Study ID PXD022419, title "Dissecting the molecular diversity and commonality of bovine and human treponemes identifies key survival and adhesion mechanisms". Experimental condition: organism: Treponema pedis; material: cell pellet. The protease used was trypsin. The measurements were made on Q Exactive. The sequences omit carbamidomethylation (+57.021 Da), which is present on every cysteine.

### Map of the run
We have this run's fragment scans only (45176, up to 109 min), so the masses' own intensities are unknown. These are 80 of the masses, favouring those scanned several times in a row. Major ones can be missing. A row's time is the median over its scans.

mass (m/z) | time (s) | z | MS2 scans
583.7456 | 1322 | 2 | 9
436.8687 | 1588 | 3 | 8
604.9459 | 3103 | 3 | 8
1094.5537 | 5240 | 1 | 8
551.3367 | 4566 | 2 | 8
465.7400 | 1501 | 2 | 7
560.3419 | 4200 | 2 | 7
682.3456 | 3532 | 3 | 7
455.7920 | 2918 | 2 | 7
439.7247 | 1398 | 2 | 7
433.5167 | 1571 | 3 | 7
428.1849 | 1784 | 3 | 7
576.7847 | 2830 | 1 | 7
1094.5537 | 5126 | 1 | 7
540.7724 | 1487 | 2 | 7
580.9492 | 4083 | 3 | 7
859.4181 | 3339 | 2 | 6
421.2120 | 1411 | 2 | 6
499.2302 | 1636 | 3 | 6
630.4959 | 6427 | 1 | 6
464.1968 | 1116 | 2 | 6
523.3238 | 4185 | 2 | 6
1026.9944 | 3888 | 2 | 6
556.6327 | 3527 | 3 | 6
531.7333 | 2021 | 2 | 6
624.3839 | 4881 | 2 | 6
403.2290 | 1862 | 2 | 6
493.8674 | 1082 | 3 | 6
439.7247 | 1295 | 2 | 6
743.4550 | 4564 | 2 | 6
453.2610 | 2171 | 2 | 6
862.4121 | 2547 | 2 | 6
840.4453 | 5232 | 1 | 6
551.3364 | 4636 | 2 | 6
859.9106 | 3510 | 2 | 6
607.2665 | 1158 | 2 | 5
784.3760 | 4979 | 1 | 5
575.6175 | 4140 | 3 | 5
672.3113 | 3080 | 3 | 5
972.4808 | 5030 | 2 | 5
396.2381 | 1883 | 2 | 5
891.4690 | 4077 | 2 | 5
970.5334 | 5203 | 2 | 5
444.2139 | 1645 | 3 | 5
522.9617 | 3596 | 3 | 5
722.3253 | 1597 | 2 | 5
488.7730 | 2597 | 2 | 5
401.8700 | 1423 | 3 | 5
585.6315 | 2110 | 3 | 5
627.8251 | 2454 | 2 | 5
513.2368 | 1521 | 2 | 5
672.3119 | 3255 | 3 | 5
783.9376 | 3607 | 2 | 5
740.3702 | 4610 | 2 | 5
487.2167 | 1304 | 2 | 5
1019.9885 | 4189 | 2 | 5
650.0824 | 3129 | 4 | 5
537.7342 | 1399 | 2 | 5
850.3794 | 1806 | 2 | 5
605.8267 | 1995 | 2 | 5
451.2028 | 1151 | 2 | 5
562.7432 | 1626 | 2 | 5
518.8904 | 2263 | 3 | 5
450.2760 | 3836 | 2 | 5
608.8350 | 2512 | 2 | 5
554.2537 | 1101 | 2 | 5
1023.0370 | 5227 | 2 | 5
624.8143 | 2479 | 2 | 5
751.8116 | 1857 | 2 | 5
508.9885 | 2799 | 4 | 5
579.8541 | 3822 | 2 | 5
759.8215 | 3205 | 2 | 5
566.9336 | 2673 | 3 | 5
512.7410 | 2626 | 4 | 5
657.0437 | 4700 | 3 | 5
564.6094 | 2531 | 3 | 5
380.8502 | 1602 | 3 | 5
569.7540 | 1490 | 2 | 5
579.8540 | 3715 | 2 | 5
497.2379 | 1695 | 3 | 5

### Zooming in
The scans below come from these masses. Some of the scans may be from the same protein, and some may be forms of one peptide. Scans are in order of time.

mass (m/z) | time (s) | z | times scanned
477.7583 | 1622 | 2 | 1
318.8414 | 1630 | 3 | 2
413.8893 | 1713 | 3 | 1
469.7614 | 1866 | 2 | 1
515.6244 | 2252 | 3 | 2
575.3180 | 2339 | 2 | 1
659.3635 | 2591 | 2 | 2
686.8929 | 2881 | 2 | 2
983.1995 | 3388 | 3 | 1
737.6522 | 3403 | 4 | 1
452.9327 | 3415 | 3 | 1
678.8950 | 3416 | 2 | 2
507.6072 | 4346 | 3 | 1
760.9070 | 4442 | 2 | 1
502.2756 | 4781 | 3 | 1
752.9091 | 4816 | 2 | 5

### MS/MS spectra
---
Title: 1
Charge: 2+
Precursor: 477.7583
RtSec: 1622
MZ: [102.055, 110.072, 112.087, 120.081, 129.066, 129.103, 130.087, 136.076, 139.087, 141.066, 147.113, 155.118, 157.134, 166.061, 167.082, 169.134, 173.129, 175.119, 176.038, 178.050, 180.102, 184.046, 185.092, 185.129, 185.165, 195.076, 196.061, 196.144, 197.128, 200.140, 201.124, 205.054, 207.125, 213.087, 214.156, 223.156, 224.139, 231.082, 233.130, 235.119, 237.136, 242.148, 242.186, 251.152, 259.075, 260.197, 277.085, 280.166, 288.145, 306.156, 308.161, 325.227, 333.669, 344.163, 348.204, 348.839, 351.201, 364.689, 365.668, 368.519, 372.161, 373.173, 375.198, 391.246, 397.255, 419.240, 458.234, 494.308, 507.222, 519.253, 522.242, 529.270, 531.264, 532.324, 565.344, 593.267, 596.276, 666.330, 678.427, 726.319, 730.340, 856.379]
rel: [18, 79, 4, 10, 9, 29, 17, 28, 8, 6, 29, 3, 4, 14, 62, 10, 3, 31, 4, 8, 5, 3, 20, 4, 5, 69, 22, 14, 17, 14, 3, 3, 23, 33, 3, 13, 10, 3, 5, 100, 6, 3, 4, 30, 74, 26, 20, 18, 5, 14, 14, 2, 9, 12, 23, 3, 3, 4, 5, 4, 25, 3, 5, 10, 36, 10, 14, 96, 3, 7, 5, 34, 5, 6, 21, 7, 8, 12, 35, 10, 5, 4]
Peak identities: 102.055 is a1 | 110.072 is immonium H | 129.103 is y1-H2O | 130.087 is y1-NH3 | 147.113 is y1 | 213.087 is b2-CH4SO | 242.186 is y2-H2O | 259.075 is b2-H2O | 260.197 is y2 | 277.085 is b2 | 306.156 is internal APH | 348.204 is internal PHL | 372.161 is b3-H2O | 397.255 is y3 | 419.240 is internal LAPH | 494.308 is y4 | 565.344 is y5 | 678.427 is y6
Putative IDs:
  EM[+15.9949]LAPHLK: 99%
From: proton-translocating NAD(P)(+) transhydrogenase (TPE_1738, S5ZNP3, Treponema pedis)

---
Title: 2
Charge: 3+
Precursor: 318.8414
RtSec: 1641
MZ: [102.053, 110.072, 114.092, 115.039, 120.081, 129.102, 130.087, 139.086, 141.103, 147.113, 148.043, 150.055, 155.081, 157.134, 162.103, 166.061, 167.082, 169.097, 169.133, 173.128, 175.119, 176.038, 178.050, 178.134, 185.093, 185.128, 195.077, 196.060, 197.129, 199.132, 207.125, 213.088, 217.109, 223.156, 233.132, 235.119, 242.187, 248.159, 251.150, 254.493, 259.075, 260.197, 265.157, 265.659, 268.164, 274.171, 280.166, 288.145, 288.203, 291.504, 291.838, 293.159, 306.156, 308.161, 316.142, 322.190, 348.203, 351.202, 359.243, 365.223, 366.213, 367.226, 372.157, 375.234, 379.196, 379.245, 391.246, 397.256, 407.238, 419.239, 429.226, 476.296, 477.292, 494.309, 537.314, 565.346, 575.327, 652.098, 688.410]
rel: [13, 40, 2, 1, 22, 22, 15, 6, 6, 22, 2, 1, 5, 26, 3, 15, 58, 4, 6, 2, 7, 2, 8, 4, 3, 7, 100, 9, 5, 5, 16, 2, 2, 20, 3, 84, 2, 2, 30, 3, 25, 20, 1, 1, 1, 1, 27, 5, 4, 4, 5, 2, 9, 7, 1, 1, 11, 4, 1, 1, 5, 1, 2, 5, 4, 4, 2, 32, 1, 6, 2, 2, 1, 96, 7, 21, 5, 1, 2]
Same neutral mass as scan 1, at another charge and at about the same time. Shared peaks include scan 1's y1, y2, y3, y4 and y5.
Peak identities: 102.053 is a1 | 110.072 is immonium H | 129.102 is y1-H2O | 130.087 is y1-NH3 | 147.113 is y1 | 199.132 is y3++ | 213.088 is b2-CH4SO | 242.187 is y2-H2O | 259.075 is b2-H2O | 260.197 is y2 | 306.156 is internal APH | 348.203 is internal PHL | 372.157 is b3-H2O | 379.245 is y3-H2O | 397.256 is y3 | 419.239 is internal LAPH | 476.296 is y4-H2O | 494.309 is y4 | 565.346 is y5
Putative IDs:
  EM[+15.9949]LAPHLK: 99%
From: proton-translocating NAD(P)(+) transhydrogenase (TPE_1738, S5ZNP3, Treponema pedis)

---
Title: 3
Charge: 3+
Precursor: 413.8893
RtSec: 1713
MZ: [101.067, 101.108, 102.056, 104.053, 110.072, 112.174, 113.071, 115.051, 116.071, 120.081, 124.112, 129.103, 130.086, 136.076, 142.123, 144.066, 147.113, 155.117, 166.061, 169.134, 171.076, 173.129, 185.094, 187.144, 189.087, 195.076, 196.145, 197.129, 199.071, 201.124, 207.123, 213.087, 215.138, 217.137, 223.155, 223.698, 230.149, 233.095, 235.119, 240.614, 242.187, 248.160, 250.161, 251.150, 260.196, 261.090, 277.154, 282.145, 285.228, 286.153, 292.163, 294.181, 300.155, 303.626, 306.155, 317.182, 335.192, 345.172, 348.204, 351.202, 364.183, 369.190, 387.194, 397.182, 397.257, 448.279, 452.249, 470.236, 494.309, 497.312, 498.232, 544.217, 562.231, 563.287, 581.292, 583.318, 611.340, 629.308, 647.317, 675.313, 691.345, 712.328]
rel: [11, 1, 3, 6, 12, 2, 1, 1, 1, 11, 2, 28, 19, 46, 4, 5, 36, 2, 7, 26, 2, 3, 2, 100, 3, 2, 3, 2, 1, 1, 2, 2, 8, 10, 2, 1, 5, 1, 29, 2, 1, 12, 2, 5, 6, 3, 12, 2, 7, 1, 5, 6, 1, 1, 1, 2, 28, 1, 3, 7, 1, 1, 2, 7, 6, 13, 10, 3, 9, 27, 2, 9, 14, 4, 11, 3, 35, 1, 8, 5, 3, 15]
Against scan 2, the neutral mass is about 285.14 Da heavier. The peaks in common include that scan's y1, y2, y3 and y4.
Peak identities: 101.108 is immonium K | 102.056 is a1 | 104.053 is immonium M | 110.072 is immonium H | 129.103 is y1-H2O | 130.086 is y1-NH3 | 147.113 is y1 | 242.187 is y2-H2O | 260.196 is y2 | 286.153 is b2 | 397.182 is b3-H2O | 397.257 is y3 | 494.309 is y4 | 498.232 is b4-CH4SO | 544.217 is b4-H2O | 562.231 is b4 | 647.317 is a5 | 675.313 is b5
Putative IDs:
  EREM[+15.9949]LAPHLK: 99%
From: proton-translocating NAD(P)(+) transhydrogenase (TPE_1738, S5ZNP3, Treponema pedis)

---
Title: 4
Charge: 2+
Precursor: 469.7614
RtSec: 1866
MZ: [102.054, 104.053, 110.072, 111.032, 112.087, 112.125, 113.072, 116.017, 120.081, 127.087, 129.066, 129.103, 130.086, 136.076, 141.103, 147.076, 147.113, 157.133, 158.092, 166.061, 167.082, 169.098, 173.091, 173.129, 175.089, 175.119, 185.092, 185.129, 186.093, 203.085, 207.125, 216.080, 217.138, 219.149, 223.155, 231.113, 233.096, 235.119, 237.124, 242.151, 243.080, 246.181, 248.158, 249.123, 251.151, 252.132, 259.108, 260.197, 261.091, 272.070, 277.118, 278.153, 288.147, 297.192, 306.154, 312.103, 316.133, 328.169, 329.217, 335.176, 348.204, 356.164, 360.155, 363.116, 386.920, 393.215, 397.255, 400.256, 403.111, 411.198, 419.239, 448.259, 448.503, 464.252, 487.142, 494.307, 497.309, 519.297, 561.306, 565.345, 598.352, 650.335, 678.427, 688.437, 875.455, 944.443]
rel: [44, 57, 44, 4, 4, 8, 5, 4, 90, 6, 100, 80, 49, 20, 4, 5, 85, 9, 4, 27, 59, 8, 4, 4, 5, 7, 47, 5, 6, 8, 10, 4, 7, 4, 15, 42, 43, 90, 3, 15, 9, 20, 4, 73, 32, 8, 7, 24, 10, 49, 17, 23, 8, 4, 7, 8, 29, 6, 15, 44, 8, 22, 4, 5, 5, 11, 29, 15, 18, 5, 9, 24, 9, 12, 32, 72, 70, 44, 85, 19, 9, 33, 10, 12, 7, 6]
Relative to scan 1, this peptide measures about 15.99 Da lighter. Shared peaks include that scan's y1, y2, y3, y4, y5 and y6. Shifted by that mass: that scan's b2 to 261.091.
Peak identities: 102.054 is a1 | 104.053 is immonium M | 110.072 is immonium H | 129.103 is y1-H2O | 130.086 is y1-NH3 | 147.113 is y1 | 233.096 is a2 | 243.080 is b2-H2O | 260.197 is y2 | 261.091 is b2 | 306.154 is internal APH | 348.204 is internal PHL | 356.164 is b3-H2O | 397.255 is y3 | 419.239 is internal LAPH | 494.307 is y4 | 565.345 is y5 | 678.427 is y6
Putative IDs:
  EMLAPHLK: 99%
From: proton-translocating NAD(P)(+) transhydrogenase (TPE_1738, S5ZNP3, Treponema pedis)

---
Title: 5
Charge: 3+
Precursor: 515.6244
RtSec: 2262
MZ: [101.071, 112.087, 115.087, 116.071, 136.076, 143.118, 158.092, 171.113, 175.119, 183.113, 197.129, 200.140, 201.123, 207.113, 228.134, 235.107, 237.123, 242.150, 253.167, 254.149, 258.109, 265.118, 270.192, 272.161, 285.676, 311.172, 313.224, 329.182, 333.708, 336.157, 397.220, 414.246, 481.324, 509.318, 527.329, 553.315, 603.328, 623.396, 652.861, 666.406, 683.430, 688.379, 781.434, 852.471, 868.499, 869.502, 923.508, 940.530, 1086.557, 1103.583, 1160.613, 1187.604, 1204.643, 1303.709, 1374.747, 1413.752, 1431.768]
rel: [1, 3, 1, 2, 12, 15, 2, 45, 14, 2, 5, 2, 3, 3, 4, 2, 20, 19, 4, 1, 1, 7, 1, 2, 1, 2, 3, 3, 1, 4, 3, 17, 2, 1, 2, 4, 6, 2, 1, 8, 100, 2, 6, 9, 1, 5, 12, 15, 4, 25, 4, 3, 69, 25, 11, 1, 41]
Peak identities: 112.087 is immonium R-NH3 | 136.076 is immonium Y | 143.118 is a2 | 158.092 is y1-NH3 | 171.113 is b2 | 175.119 is y1 | 183.113 is internal VT-H2O | 201.123 is internal VT | 207.113 is internal YA-CO | 228.134 is internal GAV | 235.107 is internal YA | 237.123 is internal TY-CO | 242.150 is b3 | 254.149 is internal AVT-H2O | 258.109 is internal AAD | 265.118 is internal TY | 270.192 is internal IR | 272.161 is internal AVT | 285.676 is y5++ | 329.182 is internal GAVT | 333.708 is y6-NH3++ | 336.157 is internal TYA | 397.220 is y4-NH3 | 414.246 is y4 | 553.315 is y5-NH3 | 666.406 is y6-NH3 | 683.430 is y6 | 781.434 is y7-NH3 | 852.471 is y8-NH3 | 869.502 is y8 | 923.508 is y9-NH3 | 940.530 is y9 | 1204.643 is y11 | 1303.709 is y12 | 1374.747 is y13 | 1413.752 is y14-H2O | 1431.768 is y14
Putative IDs:
  LGAVTYAADIRPAAR: 99%
From: proton-translocating NAD(P)(+) transhydrogenase (TPE_1738, S5ZNP3, Treponema pedis)

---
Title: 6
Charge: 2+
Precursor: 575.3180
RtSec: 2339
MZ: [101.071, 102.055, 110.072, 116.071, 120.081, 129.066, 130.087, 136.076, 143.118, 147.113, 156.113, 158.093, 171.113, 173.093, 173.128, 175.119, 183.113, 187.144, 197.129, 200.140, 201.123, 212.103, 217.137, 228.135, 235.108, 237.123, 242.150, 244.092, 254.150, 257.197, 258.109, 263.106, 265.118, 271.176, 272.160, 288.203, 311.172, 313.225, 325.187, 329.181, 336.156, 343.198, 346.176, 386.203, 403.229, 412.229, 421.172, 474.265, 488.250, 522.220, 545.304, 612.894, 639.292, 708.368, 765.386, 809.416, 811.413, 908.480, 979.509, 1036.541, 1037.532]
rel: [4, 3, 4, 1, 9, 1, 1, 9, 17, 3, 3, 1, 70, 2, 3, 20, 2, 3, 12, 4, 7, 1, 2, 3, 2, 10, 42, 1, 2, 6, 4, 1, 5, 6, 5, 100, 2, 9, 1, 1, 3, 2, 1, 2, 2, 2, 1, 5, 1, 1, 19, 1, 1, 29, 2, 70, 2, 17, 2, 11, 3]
Against scan 5, the neutral mass is about 395.23 Da lighter. Recurring here: scan 5's b2, b3 and y1. Moved by the same mass: that scan's y6 to 288.203 (y2 here), y8 to 474.265 (y4 here), y9 to 545.304 (y5 here), y11 to 809.416 (y7 here), y12 to 908.480 (y8 here).
Peak identities: 101.071 is internal GA-CO | 129.066 is internal GA | 136.076 is immonium Y | 143.118 is a2 | 158.093 is y1-NH3 | 171.113 is b2 | 173.128 is internal VT-CO | 175.119 is y1 | 183.113 is internal VT-H2O | 201.123 is internal VT | 228.135 is internal GAV | 235.108 is internal YA | 237.123 is internal TY-CO | 242.150 is b3 | 254.150 is internal AVT-H2O | 258.109 is internal AAD | 265.118 is internal TY | 271.176 is y2-NH3 | 272.160 is internal AVT | 288.203 is y2 | 329.181 is internal GAVT | 336.156 is internal TYA | 346.176 is y6-NH3++ | 386.203 is y3-NH3 | 403.229 is y3 | 421.172 is internal YAAD | 474.265 is y4 | 545.304 is y5 | 708.368 is y6 | 809.416 is y7 | 908.480 is y8 | 1036.541 is y10
Putative IDs:
  LGAVTYAADIR: 99%
From: proton-translocating NAD(P)(+) transhydrogenase (TPE_1738, S5ZNP3, Treponema pedis)

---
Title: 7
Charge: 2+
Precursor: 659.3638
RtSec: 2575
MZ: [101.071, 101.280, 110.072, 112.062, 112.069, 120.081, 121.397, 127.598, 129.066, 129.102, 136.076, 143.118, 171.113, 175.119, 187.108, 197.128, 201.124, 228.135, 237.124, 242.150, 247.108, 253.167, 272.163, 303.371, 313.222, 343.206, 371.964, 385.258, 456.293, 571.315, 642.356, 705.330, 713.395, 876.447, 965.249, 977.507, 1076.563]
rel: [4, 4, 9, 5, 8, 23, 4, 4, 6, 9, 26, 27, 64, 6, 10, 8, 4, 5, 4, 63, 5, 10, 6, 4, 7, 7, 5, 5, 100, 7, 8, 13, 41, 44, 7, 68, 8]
Compared with scan 6, the neutral mass is about 168.09 Da heavier. Recurring here: scan 6's b2 and b3. Moved by the same mass: that scan's y1 to 343.206 (y3 here), y2 to 456.293 (y4 here), y3 to 571.315 (y5 here), y4 to 642.356 (y6 here), y5 to 713.395 (y7 here).
Peak identities: 101.071 is internal GA-CO | 129.066 is internal GA | 136.076 is immonium Y | 143.118 is a2 | 171.113 is b2 | 187.108 is y2 | 201.124 is internal VT | 228.135 is internal GAV | 242.150 is b3 | 343.206 is y3 | 456.293 is y4 | 571.315 is y5 | 642.356 is y6 | 713.395 is y7 | 876.447 is y8 | 977.507 is y9 | 1076.563 is y10
Putative IDs:
  LGAVTYAADIRPA: 99%
From: proton-translocating NAD(P)(+) transhydrogenase (TPE_1738, S5ZNP3, Treponema pedis)

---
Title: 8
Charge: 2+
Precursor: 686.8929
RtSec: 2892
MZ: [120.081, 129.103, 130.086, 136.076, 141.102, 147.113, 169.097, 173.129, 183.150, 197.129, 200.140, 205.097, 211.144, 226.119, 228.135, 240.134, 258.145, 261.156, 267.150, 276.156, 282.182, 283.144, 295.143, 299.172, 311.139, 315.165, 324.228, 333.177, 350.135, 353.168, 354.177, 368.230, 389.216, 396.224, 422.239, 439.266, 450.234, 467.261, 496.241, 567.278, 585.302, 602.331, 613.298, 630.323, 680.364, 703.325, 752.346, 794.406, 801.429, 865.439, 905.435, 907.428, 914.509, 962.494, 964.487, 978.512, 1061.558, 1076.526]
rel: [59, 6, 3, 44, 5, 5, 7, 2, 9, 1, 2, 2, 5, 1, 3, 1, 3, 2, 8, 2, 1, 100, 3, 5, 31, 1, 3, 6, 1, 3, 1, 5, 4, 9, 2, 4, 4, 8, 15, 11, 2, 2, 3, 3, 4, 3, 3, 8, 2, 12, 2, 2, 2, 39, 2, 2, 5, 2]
Peak identities: 129.103 is y1-H2O | 130.086 is y1-NH3 | 147.113 is y1 | 282.182 is b3 | 752.346 is y6 | 865.439 is y7 | 978.512 is y8
Putative IDs:
  LAPIIITEEM[+15.9949]VK: 90%
From: proton-translocating NAD(P)(+) transhydrogenase (TPE_1738, S5ZNP3, Treponema pedis)
Another precursor seems to contribute: FYVPANLAYGEK (2+, m/z 686.35): 276.156 is y2 | 311.139 is b2 | 333.177 is y3 | 496.241 is y4 | 567.278 is y5 | 680.364 is y6 | 794.406 is y7 | 962.494 is y9 | 1061.558 is y10

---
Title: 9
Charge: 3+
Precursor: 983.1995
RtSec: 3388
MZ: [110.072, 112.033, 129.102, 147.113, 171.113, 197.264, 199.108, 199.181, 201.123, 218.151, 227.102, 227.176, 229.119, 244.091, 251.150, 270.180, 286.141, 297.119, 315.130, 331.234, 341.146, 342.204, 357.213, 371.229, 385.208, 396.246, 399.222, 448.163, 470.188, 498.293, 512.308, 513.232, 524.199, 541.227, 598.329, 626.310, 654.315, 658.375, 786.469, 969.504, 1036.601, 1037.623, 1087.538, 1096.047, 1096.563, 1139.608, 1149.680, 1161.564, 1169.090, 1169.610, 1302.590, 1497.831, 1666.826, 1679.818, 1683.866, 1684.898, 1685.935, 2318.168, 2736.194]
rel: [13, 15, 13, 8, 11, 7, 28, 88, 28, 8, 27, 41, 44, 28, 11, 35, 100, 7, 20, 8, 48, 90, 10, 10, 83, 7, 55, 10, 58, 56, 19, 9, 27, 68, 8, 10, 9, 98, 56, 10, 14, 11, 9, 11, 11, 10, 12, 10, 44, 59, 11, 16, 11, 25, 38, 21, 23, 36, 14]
Peak identities: 110.072 is immonium H | 129.102 is y1-H2O | 147.113 is y1 | 199.181 is a2 | 201.123 is y2-NH3 | 218.151 is y2 | 227.176 is b2 | 244.091 is internal GEG | 270.180 is internal LGV | 286.141 is internal DLG | 297.119 is internal NEA-H2O | 315.130 is internal NEA | 331.234 is y3 | 341.146 is internal PEN | 342.204 is b3 | 385.208 is internal DLGV | 399.222 is internal IDLG | 470.188 is internal PENE | 512.308 is b5 | 541.227 is internal PENEA | 658.375 is y6 | 786.469 is y7 | 1036.601 is y9 | 1149.680 is y10 | 1169.090 is y22++ | 1497.831 is y14
Putative IDs:
  IIDLGVPENEAIGEGGYALHLKPETLAK: 90%
From: proton-translocating NAD(P)(+) transhydrogenase (TPE_1738, S5ZNP3, Treponema pedis)

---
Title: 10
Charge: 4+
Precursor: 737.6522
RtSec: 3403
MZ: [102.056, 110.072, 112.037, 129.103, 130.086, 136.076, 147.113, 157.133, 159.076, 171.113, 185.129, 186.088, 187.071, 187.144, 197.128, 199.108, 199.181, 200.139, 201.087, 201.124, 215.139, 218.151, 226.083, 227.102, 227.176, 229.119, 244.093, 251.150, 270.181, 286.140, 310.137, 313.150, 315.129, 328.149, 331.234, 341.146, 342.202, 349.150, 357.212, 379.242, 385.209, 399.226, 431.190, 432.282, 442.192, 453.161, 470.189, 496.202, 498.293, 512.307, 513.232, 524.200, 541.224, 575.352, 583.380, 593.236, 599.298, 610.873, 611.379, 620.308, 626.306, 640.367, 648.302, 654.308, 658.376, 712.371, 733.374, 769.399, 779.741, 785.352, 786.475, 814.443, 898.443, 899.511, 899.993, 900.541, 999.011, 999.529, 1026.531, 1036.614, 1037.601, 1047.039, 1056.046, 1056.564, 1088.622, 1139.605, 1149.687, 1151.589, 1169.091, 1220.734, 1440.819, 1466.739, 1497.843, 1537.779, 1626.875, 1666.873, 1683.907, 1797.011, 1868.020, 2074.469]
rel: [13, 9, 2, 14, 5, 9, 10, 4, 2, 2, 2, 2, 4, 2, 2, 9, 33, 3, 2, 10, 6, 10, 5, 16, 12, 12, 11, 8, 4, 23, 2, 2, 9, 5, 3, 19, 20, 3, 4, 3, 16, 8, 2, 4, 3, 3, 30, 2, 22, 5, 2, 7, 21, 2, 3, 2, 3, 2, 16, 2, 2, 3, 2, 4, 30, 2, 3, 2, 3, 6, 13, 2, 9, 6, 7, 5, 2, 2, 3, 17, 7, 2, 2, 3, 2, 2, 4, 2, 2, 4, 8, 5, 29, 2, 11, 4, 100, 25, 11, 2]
Same neutral mass as scan 9, at another charge and at about the same time. Shared peaks include scan 9's y1, y2, y3, y6, y7, y9, y10 and y14.
Peak identities: 102.056 is immonium E | 110.072 is immonium H | 129.103 is y1-H2O | 130.086 is y1-NH3 | 136.076 is immonium Y | 147.113 is y1 | 157.133 is internal AI-CO | 159.076 is internal GE-CO | 171.113 is internal LG | 185.129 is internal AI | 187.071 is internal GE | 187.144 is internal TL-CO | 197.128 is internal VP | 199.108 is internal PE-CO | 199.181 is a2 | 200.139 is y2-H2O | 201.087 is internal EA | 201.124 is y2-NH3 | 215.139 is internal TL | 218.151 is y2 | 226.083 is internal EN-H2O | 227.102 is internal PE | 227.176 is b2 | 229.119 is internal ID | 244.093 is internal EN | 251.150 is internal LH | 270.181 is internal LGV | 286.140 is internal DLG | 310.137 is internal PET-H2O | 315.129 is internal NEA | 328.149 is internal PET | 331.234 is y3 | 341.146 is internal PEN | 342.202 is b3 | 349.150 is internal GGYA | 379.242 is internal HLK | 385.209 is internal DLGV | 399.226 is internal IDLG | 432.282 is y4 | 470.189 is internal PENE | 512.307 is b5 | 541.224 is internal PENEA | 575.352 is y10++ | 583.380 is a6 | 610.873 is y11++ | 611.379 is b6 | 640.367 is y6-H2O | 654.308 is internal PENEAI | 658.376 is y6 | 779.741 is y22+++ | 786.475 is y7 | 1036.614 is y9 | 1149.687 is y10 | 1151.589 is b11 | 1220.734 is y11 | 1440.819 is y13 | 1497.843 is y14 | 1626.875 is y15 | 1666.873 is y16-NH3 | 1683.907 is y16 | 1868.020 is y18
Putative IDs:
  IIDLGVPENEAIGEGGYALHLKPETLAK: 99%
From: proton-translocating NAD(P)(+) transhydrogenase (TPE_1738, S5ZNP3, Treponema pedis)

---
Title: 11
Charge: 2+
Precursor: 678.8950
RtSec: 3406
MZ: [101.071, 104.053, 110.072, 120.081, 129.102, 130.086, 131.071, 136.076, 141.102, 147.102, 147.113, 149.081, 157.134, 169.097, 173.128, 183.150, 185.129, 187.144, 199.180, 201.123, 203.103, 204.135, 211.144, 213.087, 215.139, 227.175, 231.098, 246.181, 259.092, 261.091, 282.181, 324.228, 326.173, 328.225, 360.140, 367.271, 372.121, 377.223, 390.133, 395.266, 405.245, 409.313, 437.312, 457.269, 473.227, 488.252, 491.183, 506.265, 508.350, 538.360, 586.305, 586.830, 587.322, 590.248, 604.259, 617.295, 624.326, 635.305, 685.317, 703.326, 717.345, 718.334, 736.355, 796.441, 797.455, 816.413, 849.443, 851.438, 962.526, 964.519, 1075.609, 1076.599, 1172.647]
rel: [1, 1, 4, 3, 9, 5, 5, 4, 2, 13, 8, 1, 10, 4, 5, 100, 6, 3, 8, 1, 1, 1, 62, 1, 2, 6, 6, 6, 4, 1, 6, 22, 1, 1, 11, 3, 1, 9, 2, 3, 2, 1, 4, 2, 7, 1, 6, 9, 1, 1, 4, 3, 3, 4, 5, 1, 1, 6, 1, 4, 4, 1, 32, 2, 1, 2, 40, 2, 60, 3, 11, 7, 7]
Against scan 8, this peptide measures about 16.00 Da lighter. Recurring here: scan 8's b3 and y1. Moved by the same mass: that scan's y6 to 736.355, y7 to 849.443, y8 to 962.526.
Peak identities: 104.053 is immonium M | 129.102 is y1-H2O | 130.086 is y1-NH3 | 147.113 is y1 | 157.134 is a2 | 185.129 is b2 | 246.181 is y2 | 282.181 is b3 | 324.228 is internal PII | 328.225 is internal IIT | 360.140 is internal TEE | 367.271 is a4 | 372.121 is internal EEM-H2O | 377.223 is y3 | 390.133 is internal EEM | 395.266 is b4 | 437.312 is internal PIII | 457.269 is internal IITE | 473.227 is internal ITEE | 488.252 is y4-H2O | 491.183 is internal TEEM | 506.265 is y4 | 508.350 is b5 | 538.360 is internal PIIIT | 586.830 is y10++ | 617.295 is y5-H2O | 635.305 is y5 | 736.355 is y6 | 849.443 is y7 | 962.526 is y8 | 1075.609 is y9
Putative IDs:
  LAPIIITEEMVK: 99%
From: proton-translocating NAD(P)(+) transhydrogenase (TPE_1738, S5ZNP3, Treponema pedis)

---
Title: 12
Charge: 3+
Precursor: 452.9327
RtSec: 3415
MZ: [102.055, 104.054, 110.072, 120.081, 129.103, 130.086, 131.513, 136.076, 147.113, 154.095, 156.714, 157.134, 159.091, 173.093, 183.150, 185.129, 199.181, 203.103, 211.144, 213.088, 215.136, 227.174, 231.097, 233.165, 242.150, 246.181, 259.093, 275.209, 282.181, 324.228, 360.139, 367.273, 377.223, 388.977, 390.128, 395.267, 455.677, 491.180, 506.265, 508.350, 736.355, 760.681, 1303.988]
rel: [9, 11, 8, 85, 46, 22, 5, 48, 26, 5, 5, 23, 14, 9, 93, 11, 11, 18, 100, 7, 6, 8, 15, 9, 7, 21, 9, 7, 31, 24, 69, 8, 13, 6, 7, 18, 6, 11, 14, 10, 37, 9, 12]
The same neutral mass as scan 11, at another charge and at about the same time. Shared peaks include scan 11's b3, b4, b5, y1, y2, y3, y4 and y6.
Peak identities: 102.055 is immonium E | 104.054 is immonium M | 129.103 is y1-H2O | 130.086 is y1-NH3 | 147.113 is y1 | 157.134 is a2 | 185.129 is b2 | 246.181 is y2 | 282.181 is b3 | 324.228 is internal PII | 360.139 is internal TEE | 367.273 is a4 | 377.223 is y3 | 395.267 is b4 | 491.180 is internal TEEM | 506.265 is y4 | 508.350 is b5 | 736.355 is y6
Putative IDs:
  LAPIIITEEMVK: 99%
From: proton-translocating NAD(P)(+) transhydrogenase (TPE_1738, S5ZNP3, Treponema pedis)

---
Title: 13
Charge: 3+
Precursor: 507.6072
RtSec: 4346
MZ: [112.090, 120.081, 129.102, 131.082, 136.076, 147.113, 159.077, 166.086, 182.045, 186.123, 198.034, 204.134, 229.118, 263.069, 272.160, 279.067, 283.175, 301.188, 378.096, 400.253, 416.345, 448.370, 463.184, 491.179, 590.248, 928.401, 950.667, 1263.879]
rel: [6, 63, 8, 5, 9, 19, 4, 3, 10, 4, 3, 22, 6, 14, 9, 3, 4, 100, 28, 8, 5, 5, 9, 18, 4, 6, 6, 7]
Peak identities: 120.081 is immonium F | 129.102 is y1-H2O | 131.082 is internal SA-CO | 147.113 is y1 | 159.077 is internal SA | 186.123 is y2-H2O | 204.134 is y2 | 229.118 is internal DI | 263.069 is b2 | 272.160 is internal LSA | 283.175 is y3-H2O | 301.188 is y3 | 378.096 is b3 | 400.253 is y4 | 463.184 is a4 | 491.179 is b4 | 590.248 is b5
Putative IDs:
  DM[+15.9949]DIVFLSALVPGK: 99%
From: proton-translocating NAD(P)(+) transhydrogenase (TPE_1738, S5ZNP3, Treponema pedis)

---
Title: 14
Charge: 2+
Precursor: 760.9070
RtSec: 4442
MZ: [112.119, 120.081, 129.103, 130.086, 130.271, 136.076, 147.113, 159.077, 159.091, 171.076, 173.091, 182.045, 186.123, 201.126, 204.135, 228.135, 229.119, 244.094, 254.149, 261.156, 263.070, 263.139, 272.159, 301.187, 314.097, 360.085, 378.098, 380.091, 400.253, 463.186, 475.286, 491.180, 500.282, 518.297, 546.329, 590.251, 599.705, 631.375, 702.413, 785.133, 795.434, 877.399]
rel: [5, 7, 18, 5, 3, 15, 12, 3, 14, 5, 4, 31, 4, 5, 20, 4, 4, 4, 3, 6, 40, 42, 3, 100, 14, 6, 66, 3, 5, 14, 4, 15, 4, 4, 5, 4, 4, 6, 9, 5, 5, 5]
The same neutral mass as scan 13, at another charge, but 2 min later. Shared peaks include that scan's b2, b3, b4, b5, y1, y2, y3 and y4.
Peak identities: 120.081 is immonium F | 129.103 is y1-H2O | 130.086 is y1-NH3 | 147.113 is y1 | 186.123 is y2-H2O | 201.126 is internal LS | 204.135 is y2 | 229.119 is internal DI | 254.149 is internal VPG | 263.070 is b2 | 301.187 is y3 | 314.097 is b3-CH4SO | 360.085 is b3-H2O | 378.098 is b3 | 400.253 is y4 | 463.186 is a4 | 491.180 is b4 | 590.251 is b5
Putative IDs:
  DM[+15.9949]DIVFLSALVPGK: 99%
From: proton-translocating NAD(P)(+) transhydrogenase (TPE_1738, S5ZNP3, Treponema pedis)
Another precursor seems to contribute: SAIDCMASWIGDGTIGVALTNK (3+, m/z 760.71): 159.077 is b2 | 261.156 is y2 | 272.159 is b3 | 475.286 is y4 | 546.329 is y5 | 702.413 is y7

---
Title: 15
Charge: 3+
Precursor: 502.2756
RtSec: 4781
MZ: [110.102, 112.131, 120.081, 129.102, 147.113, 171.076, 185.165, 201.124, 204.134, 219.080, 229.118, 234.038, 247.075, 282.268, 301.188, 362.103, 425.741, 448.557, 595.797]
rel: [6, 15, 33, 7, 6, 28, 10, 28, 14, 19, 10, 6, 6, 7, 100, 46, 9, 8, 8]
Compared with scan 14, this peptide measures about 15.99 Da lighter. Recurring here: that scan's y1, y2 and y3. Moved by the same mass: that scan's b2 to 247.075, b3 to 362.103.
Peak identities: 120.081 is immonium F | 129.102 is y1-H2O | 147.113 is y1 | 201.124 is internal LS | 204.134 is y2 | 219.080 is a2 | 229.118 is internal DI | 247.075 is b2 | 301.188 is y3 | 362.103 is b3
Putative IDs:
  DMDIVFLSALVPGK: 90%
From: proton-translocating NAD(P)(+) transhydrogenase (TPE_1738, S5ZNP3, Treponema pedis)

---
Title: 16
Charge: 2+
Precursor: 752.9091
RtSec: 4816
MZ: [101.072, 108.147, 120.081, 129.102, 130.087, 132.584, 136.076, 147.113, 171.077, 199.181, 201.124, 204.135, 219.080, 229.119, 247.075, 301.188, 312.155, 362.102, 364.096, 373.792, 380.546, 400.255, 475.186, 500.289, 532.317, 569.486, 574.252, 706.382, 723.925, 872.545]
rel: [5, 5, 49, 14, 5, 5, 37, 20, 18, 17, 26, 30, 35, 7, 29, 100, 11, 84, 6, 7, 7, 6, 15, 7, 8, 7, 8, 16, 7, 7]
The same neutral mass as scan 15, at another charge. Recurring here: scan 15's b2, b3, y1, y2 and y3.
Peak identities: 120.081 is immonium F | 129.102 is y1-H2O | 130.087 is y1-NH3 | 147.113 is y1 | 201.124 is internal LS | 204.135 is y2 | 219.080 is a2 | 229.119 is internal DI | 247.075 is b2 | 301.188 is y3 | 362.102 is b3 | 400.255 is y4 | 475.186 is b4 | 574.252 is b5
Putative IDs:
  DMDIVFLSALVPGK: 99%
From: proton-translocating NAD(P)(+) transhydrogenase (TPE_1738, S5ZNP3, Treponema pedis)

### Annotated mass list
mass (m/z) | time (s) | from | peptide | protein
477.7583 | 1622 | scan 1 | EM[+15.9949]LAPHLK | proton-translocating NAD(P)(+) transhydrogenase (S5ZNP3)
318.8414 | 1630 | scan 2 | EM[+15.9949]LAPHLK | proton-translocating NAD(P)(+) transhydrogenase (S5ZNP3)
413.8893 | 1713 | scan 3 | EREM[+15.9949]LAPHLK | proton-translocating NAD(P)(+) transhydrogenase (S5ZNP3)
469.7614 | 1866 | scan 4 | EMLAPHLK | proton-translocating NAD(P)(+) transhydrogenase (S5ZNP3)
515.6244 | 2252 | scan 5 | LGAVTYAADIRPAAR | proton-translocating NAD(P)(+) transhydrogenase (S5ZNP3)
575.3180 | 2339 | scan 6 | LGAVTYAADIR | proton-translocating NAD(P)(+) transhydrogenase (S5ZNP3)
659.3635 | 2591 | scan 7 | LGAVTYAADIRPA | proton-translocating NAD(P)(+) transhydrogenase (S5ZNP3)
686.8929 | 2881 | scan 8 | LAPIIITEEM[+15.9949]VK | proton-translocating NAD(P)(+) transhydrogenase (S5ZNP3)
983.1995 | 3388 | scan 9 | IIDLGVPENEAIGEGGYALHLKPETLAK | proton-translocating NAD(P)(+) transhydrogenase (S5ZNP3)
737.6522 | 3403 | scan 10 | IIDLGVPENEAIGEGGYALHLKPETLAK | proton-translocating NAD(P)(+) transhydrogenase (S5ZNP3)
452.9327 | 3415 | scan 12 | LAPIIITEEMVK | proton-translocating NAD(P)(+) transhydrogenase (S5ZNP3)
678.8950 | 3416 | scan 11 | LAPIIITEEMVK | proton-translocating NAD(P)(+) transhydrogenase (S5ZNP3)
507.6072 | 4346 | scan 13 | DM[+15.9949]DIVFLSALVPGK | proton-translocating NAD(P)(+) transhydrogenase (S5ZNP3)
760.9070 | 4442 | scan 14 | DM[+15.9949]DIVFLSALVPGK | proton-translocating NAD(P)(+) transhydrogenase (S5ZNP3)
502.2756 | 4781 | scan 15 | DMDIVFLSALVPGK | proton-translocating NAD(P)(+) transhydrogenase (S5ZNP3)
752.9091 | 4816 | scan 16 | DMDIVFLSALVPGK | proton-translocating NAD(P)(+) transhydrogenase (S5ZNP3)

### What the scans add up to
- Scans 1, 2, 3, 4, 5, 6, 7, 8, 9, 10, 11, 12, 13, 14, 15 and 16: 8 peptides of proton-translocating NAD(P)(+) transhydrogenase (TPE_1738, S5ZNP3, Treponema pedis). These scans cover residues 188-202 and 212-275 of its 376 residues.